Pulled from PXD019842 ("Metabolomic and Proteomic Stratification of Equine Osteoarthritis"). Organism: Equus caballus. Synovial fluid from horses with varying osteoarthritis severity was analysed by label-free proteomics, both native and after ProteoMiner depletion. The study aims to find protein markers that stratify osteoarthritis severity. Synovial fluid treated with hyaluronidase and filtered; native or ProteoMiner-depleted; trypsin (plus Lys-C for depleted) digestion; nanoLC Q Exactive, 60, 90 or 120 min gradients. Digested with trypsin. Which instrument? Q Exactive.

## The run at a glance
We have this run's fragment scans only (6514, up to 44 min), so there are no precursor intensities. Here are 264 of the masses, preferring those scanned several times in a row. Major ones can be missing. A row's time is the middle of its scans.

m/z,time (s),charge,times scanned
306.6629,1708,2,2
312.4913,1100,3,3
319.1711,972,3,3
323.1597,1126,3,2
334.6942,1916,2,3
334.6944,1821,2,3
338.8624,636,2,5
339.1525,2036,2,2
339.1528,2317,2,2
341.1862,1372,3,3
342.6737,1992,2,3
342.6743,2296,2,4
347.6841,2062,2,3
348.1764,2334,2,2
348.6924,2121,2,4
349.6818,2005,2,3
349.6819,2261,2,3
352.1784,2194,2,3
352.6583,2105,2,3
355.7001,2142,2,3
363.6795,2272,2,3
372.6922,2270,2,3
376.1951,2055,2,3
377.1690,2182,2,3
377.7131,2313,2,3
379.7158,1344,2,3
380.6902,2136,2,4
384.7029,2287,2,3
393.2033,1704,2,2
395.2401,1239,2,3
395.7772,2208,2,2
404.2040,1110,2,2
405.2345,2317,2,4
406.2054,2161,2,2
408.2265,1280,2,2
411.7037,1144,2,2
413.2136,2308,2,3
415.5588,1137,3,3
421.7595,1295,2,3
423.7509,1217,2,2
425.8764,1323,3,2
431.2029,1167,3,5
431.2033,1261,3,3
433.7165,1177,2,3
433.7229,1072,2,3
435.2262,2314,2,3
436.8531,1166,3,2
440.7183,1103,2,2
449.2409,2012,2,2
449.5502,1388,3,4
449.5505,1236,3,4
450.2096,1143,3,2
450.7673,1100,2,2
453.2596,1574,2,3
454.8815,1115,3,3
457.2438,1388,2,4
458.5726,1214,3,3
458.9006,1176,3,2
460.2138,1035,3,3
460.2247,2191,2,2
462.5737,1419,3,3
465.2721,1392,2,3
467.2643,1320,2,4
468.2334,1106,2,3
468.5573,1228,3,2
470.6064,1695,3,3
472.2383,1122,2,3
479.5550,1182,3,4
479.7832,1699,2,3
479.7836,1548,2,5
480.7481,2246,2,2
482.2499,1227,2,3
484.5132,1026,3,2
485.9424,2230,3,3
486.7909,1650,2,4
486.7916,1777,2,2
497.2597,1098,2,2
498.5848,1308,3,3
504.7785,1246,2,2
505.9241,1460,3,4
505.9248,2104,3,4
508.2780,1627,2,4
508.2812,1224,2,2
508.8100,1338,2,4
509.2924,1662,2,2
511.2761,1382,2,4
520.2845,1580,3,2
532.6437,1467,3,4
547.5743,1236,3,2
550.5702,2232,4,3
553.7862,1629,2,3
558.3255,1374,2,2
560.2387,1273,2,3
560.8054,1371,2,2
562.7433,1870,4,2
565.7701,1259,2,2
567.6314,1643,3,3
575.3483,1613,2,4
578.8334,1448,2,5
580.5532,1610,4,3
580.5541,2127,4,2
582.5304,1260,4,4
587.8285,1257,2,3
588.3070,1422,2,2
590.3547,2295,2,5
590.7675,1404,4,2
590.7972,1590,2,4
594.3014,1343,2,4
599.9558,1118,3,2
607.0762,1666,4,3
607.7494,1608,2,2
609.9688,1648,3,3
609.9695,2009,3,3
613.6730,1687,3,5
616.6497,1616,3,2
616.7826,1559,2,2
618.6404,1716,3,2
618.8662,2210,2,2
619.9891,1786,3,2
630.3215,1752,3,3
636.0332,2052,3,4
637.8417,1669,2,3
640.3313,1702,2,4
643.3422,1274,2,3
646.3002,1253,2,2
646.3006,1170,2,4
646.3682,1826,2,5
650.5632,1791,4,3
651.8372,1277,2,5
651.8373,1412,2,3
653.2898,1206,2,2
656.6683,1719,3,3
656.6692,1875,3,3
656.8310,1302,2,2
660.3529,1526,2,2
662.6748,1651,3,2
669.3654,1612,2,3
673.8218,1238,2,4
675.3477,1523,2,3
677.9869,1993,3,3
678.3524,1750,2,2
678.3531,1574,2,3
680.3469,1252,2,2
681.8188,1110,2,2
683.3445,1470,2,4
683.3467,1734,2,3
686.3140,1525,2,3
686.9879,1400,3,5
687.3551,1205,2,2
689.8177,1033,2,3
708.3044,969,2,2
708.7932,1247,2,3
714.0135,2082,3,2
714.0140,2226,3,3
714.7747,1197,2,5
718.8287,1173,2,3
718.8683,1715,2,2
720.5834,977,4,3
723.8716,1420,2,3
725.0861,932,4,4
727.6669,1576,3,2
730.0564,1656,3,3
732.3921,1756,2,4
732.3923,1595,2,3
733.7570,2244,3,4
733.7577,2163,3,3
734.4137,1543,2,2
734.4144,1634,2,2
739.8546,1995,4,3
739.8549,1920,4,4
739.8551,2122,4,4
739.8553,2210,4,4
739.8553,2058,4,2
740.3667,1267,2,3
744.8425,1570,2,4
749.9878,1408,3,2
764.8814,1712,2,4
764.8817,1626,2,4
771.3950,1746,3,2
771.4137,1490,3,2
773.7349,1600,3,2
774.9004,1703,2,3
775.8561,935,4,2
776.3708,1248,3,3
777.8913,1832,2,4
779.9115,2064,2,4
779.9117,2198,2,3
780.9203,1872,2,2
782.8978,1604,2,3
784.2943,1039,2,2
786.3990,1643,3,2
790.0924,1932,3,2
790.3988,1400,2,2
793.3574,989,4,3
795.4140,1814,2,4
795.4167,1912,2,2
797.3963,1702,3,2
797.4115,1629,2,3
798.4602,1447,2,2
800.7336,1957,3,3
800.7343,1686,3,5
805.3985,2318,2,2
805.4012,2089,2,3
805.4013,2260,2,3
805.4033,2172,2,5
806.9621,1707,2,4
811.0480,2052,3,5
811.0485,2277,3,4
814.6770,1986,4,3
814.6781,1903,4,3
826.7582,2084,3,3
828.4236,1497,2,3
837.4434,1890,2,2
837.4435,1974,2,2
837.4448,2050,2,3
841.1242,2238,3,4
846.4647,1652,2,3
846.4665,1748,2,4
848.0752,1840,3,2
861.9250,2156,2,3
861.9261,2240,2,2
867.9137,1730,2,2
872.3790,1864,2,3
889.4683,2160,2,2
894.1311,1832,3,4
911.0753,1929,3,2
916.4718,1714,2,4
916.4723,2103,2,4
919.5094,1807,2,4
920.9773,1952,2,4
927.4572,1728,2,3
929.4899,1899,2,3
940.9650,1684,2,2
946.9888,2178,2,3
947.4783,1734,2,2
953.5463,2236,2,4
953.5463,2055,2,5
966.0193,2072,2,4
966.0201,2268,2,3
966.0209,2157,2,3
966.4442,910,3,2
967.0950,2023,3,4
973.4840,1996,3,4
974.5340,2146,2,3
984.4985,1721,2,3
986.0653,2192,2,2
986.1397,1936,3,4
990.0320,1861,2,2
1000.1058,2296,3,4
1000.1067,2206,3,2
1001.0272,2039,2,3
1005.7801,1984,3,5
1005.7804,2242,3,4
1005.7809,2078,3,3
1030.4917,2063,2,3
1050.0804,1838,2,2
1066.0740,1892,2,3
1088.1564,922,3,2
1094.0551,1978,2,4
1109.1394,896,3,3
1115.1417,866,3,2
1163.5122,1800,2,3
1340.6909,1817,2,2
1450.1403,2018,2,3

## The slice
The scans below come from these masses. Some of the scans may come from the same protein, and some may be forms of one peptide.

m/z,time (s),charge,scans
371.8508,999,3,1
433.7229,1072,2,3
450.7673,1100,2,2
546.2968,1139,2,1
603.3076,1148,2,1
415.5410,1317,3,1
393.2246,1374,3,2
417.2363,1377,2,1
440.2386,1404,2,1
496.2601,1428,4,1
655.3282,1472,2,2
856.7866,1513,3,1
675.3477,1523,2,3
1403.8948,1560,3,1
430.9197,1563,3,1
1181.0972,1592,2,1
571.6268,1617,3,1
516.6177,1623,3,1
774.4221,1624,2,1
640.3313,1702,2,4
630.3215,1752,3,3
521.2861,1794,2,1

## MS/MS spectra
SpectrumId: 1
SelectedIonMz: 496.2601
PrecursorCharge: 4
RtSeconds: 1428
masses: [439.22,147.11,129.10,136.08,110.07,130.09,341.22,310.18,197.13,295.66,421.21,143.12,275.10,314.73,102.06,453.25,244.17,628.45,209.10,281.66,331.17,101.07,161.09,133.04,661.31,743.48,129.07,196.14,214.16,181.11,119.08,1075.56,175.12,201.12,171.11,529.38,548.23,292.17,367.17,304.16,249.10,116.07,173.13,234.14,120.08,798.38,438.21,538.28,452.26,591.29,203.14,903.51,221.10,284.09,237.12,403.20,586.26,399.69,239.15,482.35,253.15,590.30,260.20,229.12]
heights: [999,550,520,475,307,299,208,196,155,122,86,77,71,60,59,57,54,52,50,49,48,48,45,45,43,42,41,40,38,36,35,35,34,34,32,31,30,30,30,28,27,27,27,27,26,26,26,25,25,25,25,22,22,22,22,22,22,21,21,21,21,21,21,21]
Sequence: QLTQHAVEGDC(cam)DVRLLK
Conf.: 90%
Fragment ions:
101.07  a1
102.06  imm(E)
110.07  imm(H)
129.10  y1-18
130.09  y1-17
133.04  imm(C(cam))
147.11  y1
214.16  a2
260.20  y2
295.66  b5-18^2
314.73  y5^2
331.17  b6-18^2
367.17  internal-TQH
438.21  internal-TQHA
452.26  y7^2
453.25  b4-18
482.35  internal-VRLL
529.38  y4
538.28  y9^2
590.30  b5-18
591.29  b5-17
628.45  y5
743.48  y6
903.51  y7
1075.56  y9

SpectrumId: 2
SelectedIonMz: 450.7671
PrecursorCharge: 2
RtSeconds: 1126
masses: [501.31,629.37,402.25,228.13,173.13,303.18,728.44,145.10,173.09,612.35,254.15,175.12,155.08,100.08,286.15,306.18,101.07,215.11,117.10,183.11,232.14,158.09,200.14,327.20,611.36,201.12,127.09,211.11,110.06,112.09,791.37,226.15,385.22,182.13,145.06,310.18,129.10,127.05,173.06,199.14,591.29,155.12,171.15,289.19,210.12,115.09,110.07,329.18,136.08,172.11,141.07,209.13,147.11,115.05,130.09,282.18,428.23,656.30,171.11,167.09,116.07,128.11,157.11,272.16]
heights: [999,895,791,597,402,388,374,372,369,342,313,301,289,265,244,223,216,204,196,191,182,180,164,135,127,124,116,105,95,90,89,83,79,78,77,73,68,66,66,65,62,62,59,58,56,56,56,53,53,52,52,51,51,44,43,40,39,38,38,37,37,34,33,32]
Sequence: ATVQVVAGR
Conf.: 99%
Fragment ions:
101.07  imm(Q)
112.09  imm(R-17)
145.10  a2
155.08  b2-18
157.11  y1-18
158.09  y1-17
171.11  internal-VA
171.15  internal-VV-28
173.09  b2
173.13  internal-TV-28
175.12  y1
183.11  internal-TV-18
199.14  internal-VV
200.14  internal-VQ-28
201.12  internal-TV
215.11  y2-17
228.13  internal-VQ
232.14  y2
254.15  b3-18
272.16  b3
286.15  y3-17
303.18  y3
327.20  internal-VQV
329.18  internal-TVQ
385.22  y4-17
402.25  y4
501.31  y5
612.35  y6-17
629.37  y6
728.44  y7

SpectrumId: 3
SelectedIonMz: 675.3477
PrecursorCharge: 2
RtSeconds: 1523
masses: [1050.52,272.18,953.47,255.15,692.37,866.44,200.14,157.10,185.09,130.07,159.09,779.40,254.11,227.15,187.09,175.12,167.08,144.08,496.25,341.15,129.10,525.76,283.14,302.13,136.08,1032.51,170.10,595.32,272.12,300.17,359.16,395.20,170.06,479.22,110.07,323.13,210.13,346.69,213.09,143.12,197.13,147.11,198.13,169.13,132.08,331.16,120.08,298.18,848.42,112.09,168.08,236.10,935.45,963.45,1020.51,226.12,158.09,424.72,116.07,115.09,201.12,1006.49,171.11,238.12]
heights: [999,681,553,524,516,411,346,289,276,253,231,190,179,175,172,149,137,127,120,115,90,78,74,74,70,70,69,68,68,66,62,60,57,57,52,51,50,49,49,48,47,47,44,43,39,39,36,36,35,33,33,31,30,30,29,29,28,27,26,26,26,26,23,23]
Sequence: WLPSSSPVTGYR
Conf.: 99%
Fragment ions:
112.09  imm(R-17)
136.08  imm(Y)
157.10  internal-PS-28
158.09  y1-17
159.09  imm(W)
167.08  internal-PS-18
169.13  internal-PV-28
175.12  y1
185.09  internal-PS
197.13  internal-PV
201.12  internal-VT
254.11  internal-PSS-18
272.12  internal-PSS
272.18  a2
298.18  internal-LPS
300.17  b2
346.69  y6^2
359.16  internal-PSSS
395.20  y3
424.72  y8-18^2
479.22  y4-17
496.25  y4
525.76  y10^2
595.32  y5
692.37  y6
779.40  y7
848.42  y8-18
866.44  y8
935.45  y9-18
953.47  y9
1032.51  y10-18
1050.52  y10

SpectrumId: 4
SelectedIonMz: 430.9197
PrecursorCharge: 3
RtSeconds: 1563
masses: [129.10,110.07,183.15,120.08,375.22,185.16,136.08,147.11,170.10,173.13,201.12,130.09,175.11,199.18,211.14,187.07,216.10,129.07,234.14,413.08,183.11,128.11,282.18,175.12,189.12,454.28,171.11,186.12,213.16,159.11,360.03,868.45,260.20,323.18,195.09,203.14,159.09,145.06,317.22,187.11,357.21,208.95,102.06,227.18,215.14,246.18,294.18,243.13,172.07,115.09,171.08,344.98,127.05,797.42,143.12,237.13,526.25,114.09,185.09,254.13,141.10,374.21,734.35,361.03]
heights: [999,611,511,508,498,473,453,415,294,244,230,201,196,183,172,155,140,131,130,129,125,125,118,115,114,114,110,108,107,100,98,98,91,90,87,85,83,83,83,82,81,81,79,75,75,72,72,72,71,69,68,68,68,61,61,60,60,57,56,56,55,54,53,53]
Sequence: LVPLAEDVHGKL
Conf.: 70%
Fragment ions:
102.06  imm(E)
110.07  imm(H)
114.09  y1-18
159.11  y3^2
185.16  a2
213.16  b2
260.20  y2
317.22  y3
454.28  y4
797.42  y7
868.45  y8

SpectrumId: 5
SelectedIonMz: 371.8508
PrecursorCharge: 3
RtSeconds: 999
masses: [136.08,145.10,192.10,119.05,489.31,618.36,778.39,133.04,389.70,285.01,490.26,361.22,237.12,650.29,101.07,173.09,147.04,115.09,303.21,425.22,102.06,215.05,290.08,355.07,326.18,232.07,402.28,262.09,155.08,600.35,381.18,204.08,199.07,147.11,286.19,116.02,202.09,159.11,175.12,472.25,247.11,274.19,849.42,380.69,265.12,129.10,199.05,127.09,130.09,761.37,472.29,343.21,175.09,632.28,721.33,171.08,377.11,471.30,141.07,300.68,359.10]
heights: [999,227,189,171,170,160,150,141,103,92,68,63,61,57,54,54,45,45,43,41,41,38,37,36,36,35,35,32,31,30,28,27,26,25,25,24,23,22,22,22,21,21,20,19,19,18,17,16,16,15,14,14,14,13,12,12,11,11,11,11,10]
Sequence: YTAC(cam)ESVRK
Conf.: 99%
Fragment ions:
102.06  imm(E)
129.10  y1-18
130.09  y1-17
133.04  imm(C(cam))
136.08  imm(Y)
145.10  internal-TA-28
147.11  y1
155.08  internal-TA-18
173.09  internal-TA
204.08  internal-AC(cam)-28
232.07  internal-AC(cam)
237.12  a2
247.11  b2-18
262.09  internal-C(cam)E-28
265.12  b2
286.19  y2-17
290.08  internal-C(cam)E
300.68  y5-18^2
303.21  y2
343.21  internal-SVR
359.10  internal-C(cam)ES-18
377.11  internal-C(cam)ES
380.69  y6-18^2
381.18  y6-17^2
389.70  y6^2
402.28  y3
425.22  y7^2
471.30  y4-18
472.25  internal-ESVR
472.29  y4-17
489.31  y4
600.35  y5-18
618.36  y5
761.37  y6-17
778.39  y6
849.42  y7

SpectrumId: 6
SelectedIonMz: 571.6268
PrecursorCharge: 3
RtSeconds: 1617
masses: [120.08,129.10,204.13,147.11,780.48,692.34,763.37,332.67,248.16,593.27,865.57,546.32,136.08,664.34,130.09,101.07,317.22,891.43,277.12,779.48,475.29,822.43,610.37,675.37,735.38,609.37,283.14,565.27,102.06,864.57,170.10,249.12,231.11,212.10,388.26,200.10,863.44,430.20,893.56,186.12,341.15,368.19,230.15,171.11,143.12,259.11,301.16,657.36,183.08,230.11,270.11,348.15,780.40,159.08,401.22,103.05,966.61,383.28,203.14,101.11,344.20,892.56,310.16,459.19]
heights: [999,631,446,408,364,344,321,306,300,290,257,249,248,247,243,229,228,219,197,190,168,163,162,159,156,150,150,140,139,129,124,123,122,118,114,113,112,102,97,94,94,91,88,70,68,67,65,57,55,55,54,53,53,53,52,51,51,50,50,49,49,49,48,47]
Sequence: SGREYVAQFEASALGK
Conf.: 99%
Fragment ions:
101.07  imm(Q)
101.11  imm(K)
102.06  imm(E)
120.08  imm(F)
129.10  y1-18
130.09  y1-17
136.08  imm(Y)
143.12  internal-VA-28
147.11  y1
159.08  internal-AS
171.11  internal-VA
186.12  y2-18
200.10  internal-AQ
204.13  y2
212.10  internal-ASA-18
230.11  internal-ASA
249.12  internal-FE-28
259.11  internal-FE-18
277.12  internal-FE
301.16  b3
317.22  y3
348.15  internal-FEA
388.26  y4
430.20  b4
475.29  y5
546.32  y6
565.27  a5
593.27  b5
657.36  y7-18
664.34  a6
675.37  y7
692.34  b6
735.38  a7
763.37  b7
822.43  y8
863.44  a8
891.43  b8

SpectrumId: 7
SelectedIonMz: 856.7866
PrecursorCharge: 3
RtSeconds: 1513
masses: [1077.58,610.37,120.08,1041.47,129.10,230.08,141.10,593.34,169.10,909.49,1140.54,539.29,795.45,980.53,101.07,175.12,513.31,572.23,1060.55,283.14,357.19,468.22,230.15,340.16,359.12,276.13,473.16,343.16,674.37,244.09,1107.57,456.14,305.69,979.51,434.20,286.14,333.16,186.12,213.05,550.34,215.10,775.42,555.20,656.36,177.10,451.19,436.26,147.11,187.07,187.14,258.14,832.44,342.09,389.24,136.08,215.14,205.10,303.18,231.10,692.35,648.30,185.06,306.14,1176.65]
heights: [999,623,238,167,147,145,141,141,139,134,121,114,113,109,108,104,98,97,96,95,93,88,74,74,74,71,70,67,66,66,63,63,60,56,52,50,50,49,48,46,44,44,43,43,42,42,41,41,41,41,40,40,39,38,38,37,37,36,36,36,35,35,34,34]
Sequence: TKTETITGFQVDAVPANGQPPIQR
Conf.: 99%
Fragment ions:
101.07  imm(Q)
120.08  imm(F)
141.10  internal-PA-28
169.10  internal-PA
175.12  y1
177.10  internal-GF-28
187.07  internal-DA
187.14  internal-TI-28
205.10  internal-GF
215.10  internal-VD
215.14  internal-TI
230.15  b2
231.10  internal-TE
276.13  internal-FQ
283.14  internal-PAN
286.14  internal-VDA
303.18  y2
305.69  y5^2
306.14  internal-TGF
333.16  internal-GFQ
340.16  internal-PANG
343.16  internal-QVD
434.20  internal-TGFQ
436.26  internal-QPPI
468.22  internal-PANGQ
513.31  y4
539.29  y10^2
593.34  y5-17
610.37  y5
656.36  b6-18
674.37  b6
775.42  b7
795.45  y7
832.44  b8
909.49  y8
979.51  b9
980.53  y9
1060.55  y10-17
1077.58  y10
1107.57  b10
1176.65  y11
Likely co-fragmented peptide: DNENVVGEYSSELEK (2+, m/z 856.39): y1 147.11, b2 230.08, b3 359.12, y3 389.24, b4 473.16, b5 572.23, y6 692.35, y9 1041.47, y10 1140.54

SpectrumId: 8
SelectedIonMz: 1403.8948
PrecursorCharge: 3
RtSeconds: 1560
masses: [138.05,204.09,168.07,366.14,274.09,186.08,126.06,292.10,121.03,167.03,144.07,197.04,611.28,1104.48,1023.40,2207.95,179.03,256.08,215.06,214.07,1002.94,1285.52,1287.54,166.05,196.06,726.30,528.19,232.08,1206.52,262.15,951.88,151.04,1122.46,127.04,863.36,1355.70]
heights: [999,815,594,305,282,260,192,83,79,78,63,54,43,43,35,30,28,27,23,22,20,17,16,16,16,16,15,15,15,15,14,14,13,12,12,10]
Sequence: LN(HexNAc4Hex5NeuAc2)YTLDYVC(cam)HDGYESR
Conf.: 90%
Fragment ions:
138.05  ox HexNAc fragment
144.07  ox HexNAc fragment
168.07  ox HexNAc-2H2O
186.08  ox HexNAc-H2O
204.09  ox HexNAc
262.15  y2
274.09  ox NeuAc-H2O
292.10  ox NeuAc
366.14  ox HexHexNAc
528.19  ox Hex2HexNAc
611.28  y5
726.30  y6
863.36  y7
1002.94  Y0^2
1023.40  y8
1104.48  Y1^2
1122.46  y9
1285.52  y10
2207.95  Y1

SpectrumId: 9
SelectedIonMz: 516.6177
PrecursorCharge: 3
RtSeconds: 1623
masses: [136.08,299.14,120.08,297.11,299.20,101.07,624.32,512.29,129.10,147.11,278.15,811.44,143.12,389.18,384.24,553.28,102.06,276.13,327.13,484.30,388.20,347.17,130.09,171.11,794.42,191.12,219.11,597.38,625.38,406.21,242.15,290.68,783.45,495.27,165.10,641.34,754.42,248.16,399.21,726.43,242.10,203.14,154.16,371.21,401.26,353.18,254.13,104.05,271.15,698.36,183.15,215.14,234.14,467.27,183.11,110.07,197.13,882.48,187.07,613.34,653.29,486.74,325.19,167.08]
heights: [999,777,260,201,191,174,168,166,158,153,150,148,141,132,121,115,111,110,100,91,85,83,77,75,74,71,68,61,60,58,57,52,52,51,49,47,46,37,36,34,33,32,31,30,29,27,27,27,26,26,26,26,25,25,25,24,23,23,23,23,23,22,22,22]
Sequence: LNRQLEGLAFQMK
Conf.: 99%
Fragment ions:
101.07  imm(Q)
102.06  imm(E)
104.05  imm(M)
120.08  imm(F)
129.10  y1-18
130.09  y1-17
147.11  y1
242.15  internal-GLA
278.15  y2
347.17  internal-AFQ
384.24  b3
388.20  y3-18
389.18  y3-17
399.21  internal-NRQ
406.21  y3
484.30  a4
495.27  b4-17
512.29  b4
553.28  y4
597.38  a5
624.32  y5
625.38  b5
726.43  a6
754.42  b6
783.45  a7
794.42  y7
811.44  b7

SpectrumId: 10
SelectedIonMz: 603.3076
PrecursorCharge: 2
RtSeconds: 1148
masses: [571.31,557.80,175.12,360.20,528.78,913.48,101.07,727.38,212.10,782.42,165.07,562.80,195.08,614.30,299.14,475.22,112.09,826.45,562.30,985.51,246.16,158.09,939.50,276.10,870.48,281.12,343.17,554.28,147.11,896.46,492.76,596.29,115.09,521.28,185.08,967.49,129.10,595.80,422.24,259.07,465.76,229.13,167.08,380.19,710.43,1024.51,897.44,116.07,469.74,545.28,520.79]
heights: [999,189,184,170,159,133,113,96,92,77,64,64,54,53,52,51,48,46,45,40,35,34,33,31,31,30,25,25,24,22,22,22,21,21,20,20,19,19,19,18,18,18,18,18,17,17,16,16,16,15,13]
Sequence: M(ox)QSVLRDNAR
Conf.: 99%
Fragment ions:
101.07  imm(Q)
112.09  imm(R-17)
158.09  y1-17
175.12  y1
212.10  b2-64
229.13  y2-17
246.16  y2
259.07  b2-17
276.10  b2
299.14  b3-64
343.17  y3-17
360.20  y3
422.24  y7^2
465.76  y8^2
475.22  y4
520.79  y9-18^2
521.28  y9-17^2
571.31  precursor-64^2
614.30  y5-17
727.38  y6-17
782.42  b7-64
826.45  y7-17
896.46  b8-64
913.48  y8-17
967.49  b9-64

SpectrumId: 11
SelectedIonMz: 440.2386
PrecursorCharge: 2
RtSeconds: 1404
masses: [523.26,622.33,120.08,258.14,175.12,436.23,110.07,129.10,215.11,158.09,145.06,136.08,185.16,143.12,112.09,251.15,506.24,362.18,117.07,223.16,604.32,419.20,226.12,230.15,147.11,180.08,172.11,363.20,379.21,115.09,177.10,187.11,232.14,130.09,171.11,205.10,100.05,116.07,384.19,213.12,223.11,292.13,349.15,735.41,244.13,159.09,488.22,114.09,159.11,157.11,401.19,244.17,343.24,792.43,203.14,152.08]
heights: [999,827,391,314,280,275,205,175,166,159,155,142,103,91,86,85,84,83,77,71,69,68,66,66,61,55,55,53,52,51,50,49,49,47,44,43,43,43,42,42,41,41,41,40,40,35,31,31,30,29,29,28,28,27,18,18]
Sequence: SGIVSGFGR
Conf.: 99%
Fragment ions:
112.09  imm(R-17)
117.07  a2
120.08  imm(F)
143.12  internal-GI-28
145.06  b2
157.11  y1-18
158.09  y1-17
159.11  internal-VS-28
171.11  internal-GI
175.12  y1
177.10  internal-GF-28
187.11  internal-VS
205.10  internal-GF
215.11  y2-17
226.12  internal-VSG-18
230.15  a3
232.14  y2
244.13  internal-VSG
258.14  b3
292.13  internal-SGF
349.15  internal-SGFG
362.18  y3-17
379.21  y3
419.20  y4-17
436.23  y4
506.24  y5-17
523.26  y5
604.32  y6-18
622.33  y6
735.41  y7
792.43  y8

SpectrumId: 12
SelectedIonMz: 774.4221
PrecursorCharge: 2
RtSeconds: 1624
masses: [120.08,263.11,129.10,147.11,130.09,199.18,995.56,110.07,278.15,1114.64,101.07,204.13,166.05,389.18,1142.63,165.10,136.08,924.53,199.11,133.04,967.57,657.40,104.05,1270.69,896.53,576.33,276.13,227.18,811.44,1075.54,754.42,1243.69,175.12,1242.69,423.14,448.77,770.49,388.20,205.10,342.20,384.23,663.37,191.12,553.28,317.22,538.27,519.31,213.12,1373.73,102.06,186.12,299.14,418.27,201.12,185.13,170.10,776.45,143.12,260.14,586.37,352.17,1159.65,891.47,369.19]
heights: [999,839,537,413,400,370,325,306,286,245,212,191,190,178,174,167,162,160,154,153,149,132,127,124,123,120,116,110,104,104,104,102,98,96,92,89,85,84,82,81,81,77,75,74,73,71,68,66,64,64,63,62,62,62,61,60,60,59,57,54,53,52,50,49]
Same neutral mass as scan 9, at another charge and at about the same time. The peaks in common include that scan's b3, b6, b7, y1, y2 and y4.
Sequence: LNRQLEGLAFQMK
Conf.: 99%
Fragment ions:
101.07  imm(Q)
102.06  imm(E)
104.05  imm(M)
120.08  imm(F)
129.10  y1-18
130.09  y1-17
147.11  y1
260.14  y2-18
278.15  y2
384.23  b3
388.20  y3-18
389.18  y3-17
553.28  y4
754.42  b6
811.44  b7
896.53  a8
924.53  b8
967.57  a9
995.56  b9
1114.64  a10
1142.63  b10
1242.69  a11
1243.69  a11 13C
1270.69  b11

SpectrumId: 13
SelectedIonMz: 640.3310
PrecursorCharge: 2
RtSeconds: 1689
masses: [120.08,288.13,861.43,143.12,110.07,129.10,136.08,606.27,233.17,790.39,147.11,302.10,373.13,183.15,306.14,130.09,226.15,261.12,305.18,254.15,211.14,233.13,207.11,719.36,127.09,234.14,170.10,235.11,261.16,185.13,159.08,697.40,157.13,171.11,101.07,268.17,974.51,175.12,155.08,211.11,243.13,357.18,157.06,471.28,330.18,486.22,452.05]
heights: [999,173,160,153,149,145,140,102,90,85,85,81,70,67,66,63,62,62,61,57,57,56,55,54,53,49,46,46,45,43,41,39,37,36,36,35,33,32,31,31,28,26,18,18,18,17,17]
Sequence: ASFLAAIDE(cam)ASK
Conf.: 45%
Also possible: ASFLAAID(cam)EASK - 30%
Positional isomers that this scan does not fully resolve.
Fragment ions, assuming the first:
120.08  imm(F)
129.10  y1-18
130.09  y1-17
147.11  y1
157.13  internal-LA-28
159.08  b2
185.13  internal-LA
207.11  internal-SF-28
233.17  internal-FL-28
234.14  y2
235.11  internal-SF
261.16  internal-FL
288.13  b3-18
302.10  internal-DE(cam)
305.18  y3
306.14  b3
373.13  internal-DE(cam)A
486.22  internal-AIDE(cam)
606.27  y5
719.36  y6
790.39  y7
861.43  y8
974.51  y9

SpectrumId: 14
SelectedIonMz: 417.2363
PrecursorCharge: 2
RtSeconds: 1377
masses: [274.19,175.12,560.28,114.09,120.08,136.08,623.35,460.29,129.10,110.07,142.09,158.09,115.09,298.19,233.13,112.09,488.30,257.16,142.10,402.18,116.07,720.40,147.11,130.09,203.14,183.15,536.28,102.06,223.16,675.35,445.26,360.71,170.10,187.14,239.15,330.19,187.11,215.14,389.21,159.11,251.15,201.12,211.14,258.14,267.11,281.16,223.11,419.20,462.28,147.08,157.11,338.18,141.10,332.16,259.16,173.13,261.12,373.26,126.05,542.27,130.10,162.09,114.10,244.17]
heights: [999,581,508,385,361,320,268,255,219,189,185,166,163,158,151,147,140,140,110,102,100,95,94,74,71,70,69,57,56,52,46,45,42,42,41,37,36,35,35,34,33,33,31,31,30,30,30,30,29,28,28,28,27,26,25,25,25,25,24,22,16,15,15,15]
Sequence: HLPPDVR
Conf.: 85%
Fragment ions:
110.07  imm(H)
112.09  imm(R-17)
157.11  y1-18
158.09  y1-17
175.12  y1
223.16  a2
251.15  b2
257.16  y2-17
274.19  y2
330.19  b3-18
389.21  y3
445.26  b4
542.27  b5-18
560.28  b5

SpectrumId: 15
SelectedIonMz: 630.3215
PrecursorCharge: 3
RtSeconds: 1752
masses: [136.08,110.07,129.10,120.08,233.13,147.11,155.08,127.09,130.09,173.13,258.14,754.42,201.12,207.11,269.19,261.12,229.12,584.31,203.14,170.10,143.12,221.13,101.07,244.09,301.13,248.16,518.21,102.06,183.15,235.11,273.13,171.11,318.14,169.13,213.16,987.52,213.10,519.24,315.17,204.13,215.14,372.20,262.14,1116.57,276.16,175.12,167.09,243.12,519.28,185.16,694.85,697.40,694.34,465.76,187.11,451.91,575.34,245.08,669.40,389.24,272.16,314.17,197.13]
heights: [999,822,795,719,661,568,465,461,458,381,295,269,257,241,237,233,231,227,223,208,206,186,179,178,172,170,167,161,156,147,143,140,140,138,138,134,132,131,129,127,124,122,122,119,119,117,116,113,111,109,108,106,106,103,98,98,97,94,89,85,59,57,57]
Sequence: LGPYAGDVEGH(cam)LSFLEK
Conf.: 70%
Fragment ions:
102.06  imm(E)
110.07  imm(H)
120.08  imm(F)
129.10  y1-18
130.09  y1-17
136.08  imm(Y)
143.12  a2
147.11  y1
171.11  b2
244.09  internal-AGD
258.14  y2-18
276.16  y2
318.14  internal-GPY
389.24  y3
465.76  y7^2
519.28  y4-17
694.34  y12^2
694.85  y12^2 13C
987.52  y8
1116.57  y9

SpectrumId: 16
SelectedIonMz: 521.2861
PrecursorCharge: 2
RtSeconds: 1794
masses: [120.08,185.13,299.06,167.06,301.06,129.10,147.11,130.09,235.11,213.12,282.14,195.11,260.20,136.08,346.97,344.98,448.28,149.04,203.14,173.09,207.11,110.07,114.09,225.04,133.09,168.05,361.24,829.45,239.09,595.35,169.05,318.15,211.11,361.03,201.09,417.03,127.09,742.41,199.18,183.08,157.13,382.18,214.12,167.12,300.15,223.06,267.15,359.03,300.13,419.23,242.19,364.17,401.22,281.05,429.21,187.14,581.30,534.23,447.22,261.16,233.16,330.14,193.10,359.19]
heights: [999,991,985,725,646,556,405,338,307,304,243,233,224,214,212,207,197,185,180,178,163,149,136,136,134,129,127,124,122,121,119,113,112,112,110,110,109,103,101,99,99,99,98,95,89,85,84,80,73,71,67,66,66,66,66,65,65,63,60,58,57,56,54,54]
Sequence: (+26)-VSSFFSTLK
Conf.: 90%
Fragment ions:
120.08  imm(F)
129.10  y1-18
130.09  y1-17
147.11  y1
185.13  a2
195.11  b2-18
213.12  b2
242.19  y2-18
260.20  y2
282.14  b3-18
300.15  b3
361.24  y3
364.17  internal-SFF-18
382.18  internal-SFF
419.23  a4
429.21  b4-18
447.22  b4
448.28  y4
595.35  y5
742.41  y6
829.45  y7

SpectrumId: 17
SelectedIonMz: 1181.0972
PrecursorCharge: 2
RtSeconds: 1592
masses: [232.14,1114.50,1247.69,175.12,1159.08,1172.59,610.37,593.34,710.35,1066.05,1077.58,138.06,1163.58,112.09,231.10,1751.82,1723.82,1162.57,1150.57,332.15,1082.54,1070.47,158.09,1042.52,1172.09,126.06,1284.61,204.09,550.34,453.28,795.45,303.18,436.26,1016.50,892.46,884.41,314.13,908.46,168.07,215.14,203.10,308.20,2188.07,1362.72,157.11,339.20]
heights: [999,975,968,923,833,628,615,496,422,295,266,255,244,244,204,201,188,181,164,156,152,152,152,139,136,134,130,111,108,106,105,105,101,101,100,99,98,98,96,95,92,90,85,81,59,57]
Sequence: TETITGFQVDAVPANGQPPIQR with a sodium ion in place of a proton (+21.982 Da); the site is not settled
Conf.: 40%
Fragment ions:
112.09  imm(R-17)
157.11  y1-18
158.09  y1-17
175.12  y1
203.10  a2
215.14  internal-TI
231.10  b2
303.18  y2
308.20  internal-PPI
314.13  b3-18
332.15  b3
339.20  internal-PIQ
436.26  internal-QPPI
593.34  y5-17
610.37  y5
795.45  y7
892.46  y8-17
908.46  y17^2
1066.05  y20^2
1077.58  y10
1114.50  b10
1172.09  precursor-18^2
1172.59  precursor-17^2
1247.69  y12
1284.61  b12
1723.82  a17
1751.82  b17

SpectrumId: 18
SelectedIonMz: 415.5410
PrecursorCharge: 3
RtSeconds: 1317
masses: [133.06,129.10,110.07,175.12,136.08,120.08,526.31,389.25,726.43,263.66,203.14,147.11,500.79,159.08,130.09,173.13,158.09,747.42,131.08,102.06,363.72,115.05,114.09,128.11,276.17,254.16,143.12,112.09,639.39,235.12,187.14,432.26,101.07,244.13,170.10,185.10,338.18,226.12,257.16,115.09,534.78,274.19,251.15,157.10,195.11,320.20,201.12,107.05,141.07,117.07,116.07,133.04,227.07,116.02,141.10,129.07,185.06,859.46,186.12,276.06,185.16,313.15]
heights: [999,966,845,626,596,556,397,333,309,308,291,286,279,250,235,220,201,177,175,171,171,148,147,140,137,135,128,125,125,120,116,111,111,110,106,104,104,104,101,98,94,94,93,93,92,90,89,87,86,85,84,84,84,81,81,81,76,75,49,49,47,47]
Sequence: DC(cam)SGVSLHLTR
Conf.: 99%
Fragment ions:
110.07  imm(H)
112.09  imm(R-17)
133.04  imm(C(cam))
158.09  y1-17
175.12  y1
186.12  y3-18^2
226.12  internal-SGV-18
244.13  internal-SGV
263.66  y4^2
276.06  b2
276.17  y2
320.20  y5^2
338.18  internal-SLH
363.72  y6^2
389.25  y3
526.31  y4
639.39  y5
726.43  y6

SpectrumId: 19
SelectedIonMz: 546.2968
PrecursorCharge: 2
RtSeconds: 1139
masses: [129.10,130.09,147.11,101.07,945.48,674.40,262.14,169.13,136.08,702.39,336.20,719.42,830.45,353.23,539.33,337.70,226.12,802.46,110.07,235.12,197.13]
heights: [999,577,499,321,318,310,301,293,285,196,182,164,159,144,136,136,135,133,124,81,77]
Sequence: PVRVSYQDK
Conf.: 99%
Fragment ions:
101.07  imm(Q)
129.10  y1-18
130.09  y1-17
136.08  imm(Y)
147.11  y1
169.13  a2
197.13  b2
262.14  y2
336.20  b3-17
353.23  b3
539.33  b5
674.40  a6
702.39  b6
802.46  a7
830.45  b7
945.48  b8

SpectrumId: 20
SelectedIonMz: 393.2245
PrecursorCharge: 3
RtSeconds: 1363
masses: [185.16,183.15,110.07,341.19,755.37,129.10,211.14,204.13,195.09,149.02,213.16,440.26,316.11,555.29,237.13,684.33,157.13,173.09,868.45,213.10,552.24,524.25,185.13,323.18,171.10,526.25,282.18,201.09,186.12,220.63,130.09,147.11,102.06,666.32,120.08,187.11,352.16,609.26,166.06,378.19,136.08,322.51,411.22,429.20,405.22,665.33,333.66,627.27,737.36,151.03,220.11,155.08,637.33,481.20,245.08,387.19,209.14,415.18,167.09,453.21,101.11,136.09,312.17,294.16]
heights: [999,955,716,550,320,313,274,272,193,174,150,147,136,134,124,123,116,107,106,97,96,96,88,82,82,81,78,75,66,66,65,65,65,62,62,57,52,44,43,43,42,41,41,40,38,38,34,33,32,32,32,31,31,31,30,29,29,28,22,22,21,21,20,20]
Sequence: LVPLAEDVHGK
Conf.: 99%
Fragment ions:
101.11  imm(K)
102.06  imm(E)
110.07  imm(H)
129.10  y1-18
130.09  y1-17
147.11  y1
157.13  internal-LA-28
167.09  internal-HG-28
171.10  y3^2
173.09  internal-AE-28
183.15  internal-PL-28
185.13  internal-LA
185.16  a2
186.12  y2-18
187.11  y2-17
195.09  internal-HG
201.09  internal-AE
204.13  y2
209.14  internal-VH-28
211.14  internal-PL
213.16  b2
220.63  y4^2
237.13  internal-VH
245.08  internal-ED
282.18  internal-PLA
294.16  internal-VHG
316.11  internal-AED
322.51  y9^3
323.18  y3-18
333.66  y6-18^2
341.19  y3
352.16  internal-DVH
378.19  y7^2
411.22  internal-PLAE
415.18  internal-AEDV
429.20  internal-LAED
440.26  y4
481.20  internal-EDVH
526.25  internal-PLAED
555.29  y5
666.32  y6-18
684.33  y6
737.36  y7-18
755.37  y7
868.45  y8

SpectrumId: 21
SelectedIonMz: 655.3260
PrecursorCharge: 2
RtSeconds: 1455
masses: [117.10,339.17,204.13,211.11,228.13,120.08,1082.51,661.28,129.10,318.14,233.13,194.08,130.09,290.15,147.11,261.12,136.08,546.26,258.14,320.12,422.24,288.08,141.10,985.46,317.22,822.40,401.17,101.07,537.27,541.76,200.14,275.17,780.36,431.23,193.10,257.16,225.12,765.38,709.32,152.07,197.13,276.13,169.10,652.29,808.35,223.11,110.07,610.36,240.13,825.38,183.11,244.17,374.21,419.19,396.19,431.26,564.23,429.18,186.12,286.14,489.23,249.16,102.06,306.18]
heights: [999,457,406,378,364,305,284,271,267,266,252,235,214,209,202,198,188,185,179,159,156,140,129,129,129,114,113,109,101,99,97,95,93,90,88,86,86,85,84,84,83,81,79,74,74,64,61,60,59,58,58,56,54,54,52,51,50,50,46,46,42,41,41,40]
Sequence: VQPYLD(cam)DFQK
Conf.: 70%
Fragment ions:
101.07  imm(Q)
120.08  imm(F)
129.10  y1-18
130.09  y1-17
136.08  imm(Y)
147.11  y1
200.14  a2
211.11  b2-17
228.13  b2
257.16  y2-18
258.14  y2-17
275.17  y2
374.21  internal-PYL
401.17  internal-LD(cam)D
422.24  y3
537.27  y4
541.76  y8^2
546.26  internal-PYLD(cam)
564.23  internal-YLD(cam)D
661.28  internal-PYLD(cam)D
709.32  y5
808.35  internal-PYLD(cam)DF
822.40  y6
985.46  y7
1082.51  y8

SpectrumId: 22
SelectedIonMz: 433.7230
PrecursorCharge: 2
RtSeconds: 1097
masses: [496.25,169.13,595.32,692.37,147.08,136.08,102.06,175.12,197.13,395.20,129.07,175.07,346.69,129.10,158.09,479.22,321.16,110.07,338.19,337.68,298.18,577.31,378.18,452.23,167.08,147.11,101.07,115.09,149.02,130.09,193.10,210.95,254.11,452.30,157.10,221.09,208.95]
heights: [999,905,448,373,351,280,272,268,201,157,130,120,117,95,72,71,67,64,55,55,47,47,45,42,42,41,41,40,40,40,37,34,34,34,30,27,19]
Against scan 3, the neutral mass is about 483.25 Da lighter. The peaks in common include scan 3's y1, y3, y4, y5, y6 and y6^2.
Sequence: SSPVTGYR
Conf.: 99%
Fragment ions:
136.08  imm(Y)
147.08  a2
158.09  y1-17
169.13  internal-PV-28
175.07  b2
175.12  y1
193.10  internal-GY-28
197.13  internal-PV
221.09  internal-GY
254.11  b3-18
298.18  internal-PVT
321.16  y2-17
337.68  y6-18^2
338.19  y2
346.69  y6^2
378.18  y3-17
395.20  y3
479.22  y4-17
496.25  y4
577.31  y5-18
595.32  y5
692.37  y6

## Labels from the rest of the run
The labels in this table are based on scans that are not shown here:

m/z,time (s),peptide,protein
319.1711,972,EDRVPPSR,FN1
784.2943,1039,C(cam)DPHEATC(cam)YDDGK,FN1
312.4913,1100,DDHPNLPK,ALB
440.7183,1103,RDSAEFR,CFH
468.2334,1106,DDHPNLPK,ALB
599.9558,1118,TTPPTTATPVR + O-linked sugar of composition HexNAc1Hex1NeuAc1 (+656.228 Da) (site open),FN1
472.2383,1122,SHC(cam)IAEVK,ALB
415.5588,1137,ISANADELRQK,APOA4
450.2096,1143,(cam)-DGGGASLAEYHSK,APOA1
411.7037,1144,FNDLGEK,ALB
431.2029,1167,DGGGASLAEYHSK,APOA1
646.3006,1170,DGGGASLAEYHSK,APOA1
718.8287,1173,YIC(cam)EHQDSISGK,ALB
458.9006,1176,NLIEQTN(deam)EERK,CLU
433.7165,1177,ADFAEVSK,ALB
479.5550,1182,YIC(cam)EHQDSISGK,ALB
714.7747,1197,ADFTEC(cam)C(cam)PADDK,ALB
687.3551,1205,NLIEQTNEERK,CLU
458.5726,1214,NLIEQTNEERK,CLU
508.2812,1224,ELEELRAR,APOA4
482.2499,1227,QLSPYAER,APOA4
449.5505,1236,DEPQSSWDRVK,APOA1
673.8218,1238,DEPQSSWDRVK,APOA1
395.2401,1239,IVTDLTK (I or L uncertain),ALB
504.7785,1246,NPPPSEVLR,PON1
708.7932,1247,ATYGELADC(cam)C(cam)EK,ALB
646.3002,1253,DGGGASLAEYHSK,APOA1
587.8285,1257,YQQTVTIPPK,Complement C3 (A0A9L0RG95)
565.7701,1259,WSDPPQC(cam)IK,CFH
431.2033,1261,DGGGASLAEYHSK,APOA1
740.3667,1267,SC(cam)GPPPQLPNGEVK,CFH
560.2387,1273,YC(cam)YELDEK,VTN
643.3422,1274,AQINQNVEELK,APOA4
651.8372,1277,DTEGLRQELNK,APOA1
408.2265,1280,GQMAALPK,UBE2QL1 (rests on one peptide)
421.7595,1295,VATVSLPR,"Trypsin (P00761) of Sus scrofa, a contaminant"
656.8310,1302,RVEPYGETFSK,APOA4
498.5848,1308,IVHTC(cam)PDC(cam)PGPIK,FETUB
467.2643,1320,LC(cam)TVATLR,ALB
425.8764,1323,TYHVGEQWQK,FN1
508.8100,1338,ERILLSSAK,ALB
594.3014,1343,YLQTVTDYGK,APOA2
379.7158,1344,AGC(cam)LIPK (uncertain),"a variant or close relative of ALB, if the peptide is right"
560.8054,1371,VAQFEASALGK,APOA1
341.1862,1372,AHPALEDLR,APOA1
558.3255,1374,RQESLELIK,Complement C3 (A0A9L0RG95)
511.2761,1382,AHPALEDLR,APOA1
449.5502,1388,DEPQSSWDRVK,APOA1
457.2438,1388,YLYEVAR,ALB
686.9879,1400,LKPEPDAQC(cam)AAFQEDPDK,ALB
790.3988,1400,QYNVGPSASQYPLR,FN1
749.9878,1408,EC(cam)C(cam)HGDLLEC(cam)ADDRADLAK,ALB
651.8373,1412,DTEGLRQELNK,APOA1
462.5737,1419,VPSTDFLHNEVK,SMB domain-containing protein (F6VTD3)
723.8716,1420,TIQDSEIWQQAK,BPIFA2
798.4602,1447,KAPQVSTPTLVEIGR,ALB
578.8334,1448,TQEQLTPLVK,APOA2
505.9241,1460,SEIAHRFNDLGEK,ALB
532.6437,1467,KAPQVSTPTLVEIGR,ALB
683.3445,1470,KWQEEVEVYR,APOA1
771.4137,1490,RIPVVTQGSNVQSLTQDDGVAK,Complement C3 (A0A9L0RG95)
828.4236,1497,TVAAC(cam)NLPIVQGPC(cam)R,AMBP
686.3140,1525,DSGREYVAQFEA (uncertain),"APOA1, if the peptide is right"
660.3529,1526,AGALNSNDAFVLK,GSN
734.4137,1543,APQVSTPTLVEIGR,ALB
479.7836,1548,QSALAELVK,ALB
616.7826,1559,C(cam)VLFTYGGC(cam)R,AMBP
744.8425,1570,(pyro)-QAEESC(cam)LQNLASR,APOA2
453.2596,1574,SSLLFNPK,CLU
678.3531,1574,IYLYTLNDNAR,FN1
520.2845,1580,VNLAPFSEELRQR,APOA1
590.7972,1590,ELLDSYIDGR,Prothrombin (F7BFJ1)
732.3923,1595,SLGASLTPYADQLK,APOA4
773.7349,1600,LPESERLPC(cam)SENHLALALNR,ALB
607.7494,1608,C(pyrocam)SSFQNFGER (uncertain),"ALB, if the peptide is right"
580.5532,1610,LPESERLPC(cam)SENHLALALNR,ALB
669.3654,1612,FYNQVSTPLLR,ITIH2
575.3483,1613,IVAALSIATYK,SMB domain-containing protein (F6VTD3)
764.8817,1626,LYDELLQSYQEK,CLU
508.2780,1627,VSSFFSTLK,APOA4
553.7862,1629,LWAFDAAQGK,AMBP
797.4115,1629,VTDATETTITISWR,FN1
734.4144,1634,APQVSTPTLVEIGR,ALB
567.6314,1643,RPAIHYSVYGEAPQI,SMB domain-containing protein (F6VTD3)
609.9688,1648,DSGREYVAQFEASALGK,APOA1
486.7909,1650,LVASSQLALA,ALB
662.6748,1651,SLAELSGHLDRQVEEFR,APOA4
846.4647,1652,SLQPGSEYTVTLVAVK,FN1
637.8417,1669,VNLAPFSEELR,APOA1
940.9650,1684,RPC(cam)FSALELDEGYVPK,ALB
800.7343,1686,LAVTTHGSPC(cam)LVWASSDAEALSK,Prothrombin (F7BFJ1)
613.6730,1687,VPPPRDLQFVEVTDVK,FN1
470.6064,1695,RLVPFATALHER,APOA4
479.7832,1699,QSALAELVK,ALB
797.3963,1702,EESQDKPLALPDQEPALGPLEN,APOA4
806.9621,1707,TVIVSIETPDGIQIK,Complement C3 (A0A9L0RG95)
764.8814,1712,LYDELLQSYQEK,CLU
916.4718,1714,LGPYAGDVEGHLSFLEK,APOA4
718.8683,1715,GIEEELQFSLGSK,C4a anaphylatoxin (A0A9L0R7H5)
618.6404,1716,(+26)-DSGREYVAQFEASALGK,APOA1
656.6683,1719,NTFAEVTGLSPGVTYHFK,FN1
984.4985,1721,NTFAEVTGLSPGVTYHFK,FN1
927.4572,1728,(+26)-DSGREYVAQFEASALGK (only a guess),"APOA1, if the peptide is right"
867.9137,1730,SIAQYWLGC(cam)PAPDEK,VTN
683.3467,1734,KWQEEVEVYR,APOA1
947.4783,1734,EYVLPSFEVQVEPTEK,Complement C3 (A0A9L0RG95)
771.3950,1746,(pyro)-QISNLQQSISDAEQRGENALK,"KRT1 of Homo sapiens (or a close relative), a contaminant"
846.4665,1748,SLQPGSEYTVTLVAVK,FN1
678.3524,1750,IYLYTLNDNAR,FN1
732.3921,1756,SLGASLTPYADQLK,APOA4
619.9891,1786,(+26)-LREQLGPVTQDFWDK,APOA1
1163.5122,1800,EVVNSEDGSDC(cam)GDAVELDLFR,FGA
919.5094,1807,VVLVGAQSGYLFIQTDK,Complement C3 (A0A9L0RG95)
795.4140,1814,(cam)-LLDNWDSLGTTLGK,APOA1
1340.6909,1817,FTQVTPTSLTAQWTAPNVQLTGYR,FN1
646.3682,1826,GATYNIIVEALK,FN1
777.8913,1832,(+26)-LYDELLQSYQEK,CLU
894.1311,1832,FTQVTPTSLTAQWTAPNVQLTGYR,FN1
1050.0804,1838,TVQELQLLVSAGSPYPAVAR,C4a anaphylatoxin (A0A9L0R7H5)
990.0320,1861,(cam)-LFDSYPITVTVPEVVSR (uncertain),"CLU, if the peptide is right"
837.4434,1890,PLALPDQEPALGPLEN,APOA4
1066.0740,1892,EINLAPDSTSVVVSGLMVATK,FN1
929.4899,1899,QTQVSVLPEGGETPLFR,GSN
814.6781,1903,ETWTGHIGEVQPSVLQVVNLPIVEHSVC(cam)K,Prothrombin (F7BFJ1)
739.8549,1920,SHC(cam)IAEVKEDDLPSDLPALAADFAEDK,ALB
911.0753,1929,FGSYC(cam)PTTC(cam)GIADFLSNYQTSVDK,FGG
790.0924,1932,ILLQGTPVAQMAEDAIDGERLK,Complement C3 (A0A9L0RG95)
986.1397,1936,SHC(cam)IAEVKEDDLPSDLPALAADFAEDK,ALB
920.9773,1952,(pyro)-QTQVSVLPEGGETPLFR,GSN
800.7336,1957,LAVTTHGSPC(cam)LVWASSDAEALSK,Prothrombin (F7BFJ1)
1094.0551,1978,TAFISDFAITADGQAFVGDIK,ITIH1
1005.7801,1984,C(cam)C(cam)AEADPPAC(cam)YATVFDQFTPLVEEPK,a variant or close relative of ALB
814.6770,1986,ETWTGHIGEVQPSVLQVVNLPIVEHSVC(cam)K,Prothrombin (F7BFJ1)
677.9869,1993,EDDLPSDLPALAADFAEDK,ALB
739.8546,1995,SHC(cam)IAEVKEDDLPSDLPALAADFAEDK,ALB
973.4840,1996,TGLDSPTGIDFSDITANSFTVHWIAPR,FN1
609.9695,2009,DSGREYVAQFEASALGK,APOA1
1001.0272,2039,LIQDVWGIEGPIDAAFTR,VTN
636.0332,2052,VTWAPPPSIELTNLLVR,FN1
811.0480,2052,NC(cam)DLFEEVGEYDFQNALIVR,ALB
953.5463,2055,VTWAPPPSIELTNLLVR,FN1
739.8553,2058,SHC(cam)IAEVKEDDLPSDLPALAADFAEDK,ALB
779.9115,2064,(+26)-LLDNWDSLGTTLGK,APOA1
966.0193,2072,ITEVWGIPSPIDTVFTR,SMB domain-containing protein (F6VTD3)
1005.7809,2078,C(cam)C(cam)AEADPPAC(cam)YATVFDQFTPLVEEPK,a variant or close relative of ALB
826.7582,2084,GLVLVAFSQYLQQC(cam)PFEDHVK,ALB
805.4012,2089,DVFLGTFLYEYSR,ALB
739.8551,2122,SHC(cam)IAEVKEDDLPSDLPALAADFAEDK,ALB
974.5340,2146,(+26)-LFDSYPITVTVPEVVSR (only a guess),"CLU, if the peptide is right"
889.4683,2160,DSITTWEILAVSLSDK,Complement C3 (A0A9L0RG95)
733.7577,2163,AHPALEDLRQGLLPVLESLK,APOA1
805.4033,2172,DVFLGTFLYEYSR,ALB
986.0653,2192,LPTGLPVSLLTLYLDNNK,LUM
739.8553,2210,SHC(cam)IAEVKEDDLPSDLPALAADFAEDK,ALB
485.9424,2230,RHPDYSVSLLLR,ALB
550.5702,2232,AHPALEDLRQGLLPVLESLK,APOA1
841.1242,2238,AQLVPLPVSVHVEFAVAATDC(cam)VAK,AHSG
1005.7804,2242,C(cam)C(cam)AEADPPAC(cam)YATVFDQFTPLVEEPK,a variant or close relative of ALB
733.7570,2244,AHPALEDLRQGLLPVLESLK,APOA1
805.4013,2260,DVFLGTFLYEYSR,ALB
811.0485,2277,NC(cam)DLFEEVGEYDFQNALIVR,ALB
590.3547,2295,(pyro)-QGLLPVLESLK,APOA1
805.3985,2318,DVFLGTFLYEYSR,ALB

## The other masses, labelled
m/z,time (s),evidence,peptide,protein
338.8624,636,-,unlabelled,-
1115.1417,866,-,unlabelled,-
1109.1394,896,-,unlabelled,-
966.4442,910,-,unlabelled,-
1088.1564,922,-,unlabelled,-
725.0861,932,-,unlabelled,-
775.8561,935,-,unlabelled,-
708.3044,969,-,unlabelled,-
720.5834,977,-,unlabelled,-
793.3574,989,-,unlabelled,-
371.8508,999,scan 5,YTAC(cam)ESVRK,Prothrombin (F7BFJ1)
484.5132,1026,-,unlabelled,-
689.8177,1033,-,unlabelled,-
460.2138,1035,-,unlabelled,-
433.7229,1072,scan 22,SSPVTGYR,FN1
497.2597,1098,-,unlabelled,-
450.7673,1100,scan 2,ATVQVVAGR,KNG1
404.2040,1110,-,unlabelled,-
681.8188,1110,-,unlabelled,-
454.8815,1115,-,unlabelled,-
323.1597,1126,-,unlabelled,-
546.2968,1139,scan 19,PVRVSYQDK,SMB domain-containing protein (F6VTD3)
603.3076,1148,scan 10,M(ox)QSVLRDNAR,APOA4
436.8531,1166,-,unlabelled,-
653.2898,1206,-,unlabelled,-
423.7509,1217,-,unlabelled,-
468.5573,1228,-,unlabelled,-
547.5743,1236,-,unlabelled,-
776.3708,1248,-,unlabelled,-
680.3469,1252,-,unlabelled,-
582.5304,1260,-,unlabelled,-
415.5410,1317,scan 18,DC(cam)SGVSLHLTR,Precursor peptide (Q28390)
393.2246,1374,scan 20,LVPLAEDVHGK,APOA4
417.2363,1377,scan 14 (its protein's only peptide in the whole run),HLPPDVR,GPSM1 (rests on one peptide)
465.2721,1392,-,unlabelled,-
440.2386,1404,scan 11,SGIVSGFGR,F10
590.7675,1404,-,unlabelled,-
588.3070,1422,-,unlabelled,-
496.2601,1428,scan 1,QLTQHAVEGDC(cam)DVRLLK,AHSG
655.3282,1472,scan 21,VQPYLD(cam)DFQK (uncertain),"APOA1, if the peptide is right"
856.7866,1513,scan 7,TKTETITGFQVDAVPANGQPPIQR,FN1
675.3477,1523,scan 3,WLPSSSPVTGYR,FN1
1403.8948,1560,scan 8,LN(HexNAc4Hex5NeuAc2)YTLDYVC(cam)HDGYESR,CFH
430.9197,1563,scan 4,LVPLAEDVHGKL (uncertain),"APOA4, if the peptide is right"
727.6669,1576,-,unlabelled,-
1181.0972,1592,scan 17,"TETITGFQVDAVPANGQPPIQR and a sodium ion in place of a proton (+21.982 Da), position not fixed by the fragments (only a guess)","FN1, if the peptide is right"
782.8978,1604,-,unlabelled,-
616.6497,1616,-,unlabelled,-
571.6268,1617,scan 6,SGREYVAQFEASALGK,APOA1
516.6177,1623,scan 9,LNRQLEGLAFQMK,APOA4
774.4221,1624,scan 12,LNRQLEGLAFQMK,APOA4
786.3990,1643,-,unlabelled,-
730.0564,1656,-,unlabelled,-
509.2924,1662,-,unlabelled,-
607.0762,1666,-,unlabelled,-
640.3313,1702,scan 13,ASFLAAIDE(cam)ASK (only a guess),"APOA1, if the peptide is right"
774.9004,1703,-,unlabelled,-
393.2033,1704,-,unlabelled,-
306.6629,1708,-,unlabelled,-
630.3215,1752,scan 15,LGPYAGDVEGH(cam)LSFLEK (uncertain),"APOA4, if the peptide is right"
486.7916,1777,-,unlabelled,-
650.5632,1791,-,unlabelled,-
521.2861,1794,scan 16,(+26)-VSSFFSTLK,APOA4
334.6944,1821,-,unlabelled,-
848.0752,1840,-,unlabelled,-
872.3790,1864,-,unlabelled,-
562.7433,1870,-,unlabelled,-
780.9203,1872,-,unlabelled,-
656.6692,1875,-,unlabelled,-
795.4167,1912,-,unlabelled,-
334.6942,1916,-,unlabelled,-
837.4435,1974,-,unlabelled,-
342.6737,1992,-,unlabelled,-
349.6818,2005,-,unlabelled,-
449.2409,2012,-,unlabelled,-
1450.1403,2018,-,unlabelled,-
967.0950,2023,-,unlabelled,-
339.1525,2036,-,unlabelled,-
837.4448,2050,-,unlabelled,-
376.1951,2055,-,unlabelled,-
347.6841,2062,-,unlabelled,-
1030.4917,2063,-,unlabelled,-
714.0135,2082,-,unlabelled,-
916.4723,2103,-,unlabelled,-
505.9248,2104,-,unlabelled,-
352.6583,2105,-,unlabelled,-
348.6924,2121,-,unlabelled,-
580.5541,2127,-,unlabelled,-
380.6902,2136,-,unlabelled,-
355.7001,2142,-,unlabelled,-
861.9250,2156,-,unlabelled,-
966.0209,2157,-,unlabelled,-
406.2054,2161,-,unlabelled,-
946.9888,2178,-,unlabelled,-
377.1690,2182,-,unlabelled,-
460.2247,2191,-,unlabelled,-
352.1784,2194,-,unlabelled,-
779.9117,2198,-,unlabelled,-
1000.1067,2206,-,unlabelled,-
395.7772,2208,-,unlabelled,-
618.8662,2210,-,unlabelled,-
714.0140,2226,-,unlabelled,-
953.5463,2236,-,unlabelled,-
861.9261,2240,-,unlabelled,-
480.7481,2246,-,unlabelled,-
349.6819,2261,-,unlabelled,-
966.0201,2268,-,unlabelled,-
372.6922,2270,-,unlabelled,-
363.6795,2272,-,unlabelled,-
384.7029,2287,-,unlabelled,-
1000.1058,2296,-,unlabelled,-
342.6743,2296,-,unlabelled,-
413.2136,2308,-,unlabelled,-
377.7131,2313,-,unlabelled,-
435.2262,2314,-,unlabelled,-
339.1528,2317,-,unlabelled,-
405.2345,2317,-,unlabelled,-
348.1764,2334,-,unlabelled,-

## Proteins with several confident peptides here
- Scans 3, 7 and 22: 3 peptides of Fibronectin (FN1, Q28377). These scans cover residues 1653-1664 and 1927-1950 of its 2477 residues. Scan 17 may belong here too.
- Scans 9, 10, 12, 16 and 20: 4 peptides of Apolipoprotein A-IV (APOA4, A0A5F5PEE6). These scans cover residues 164-173, 234-246, 267-277 and 351-359 of its 381 residues. Scans 4 and 15 may belong here too.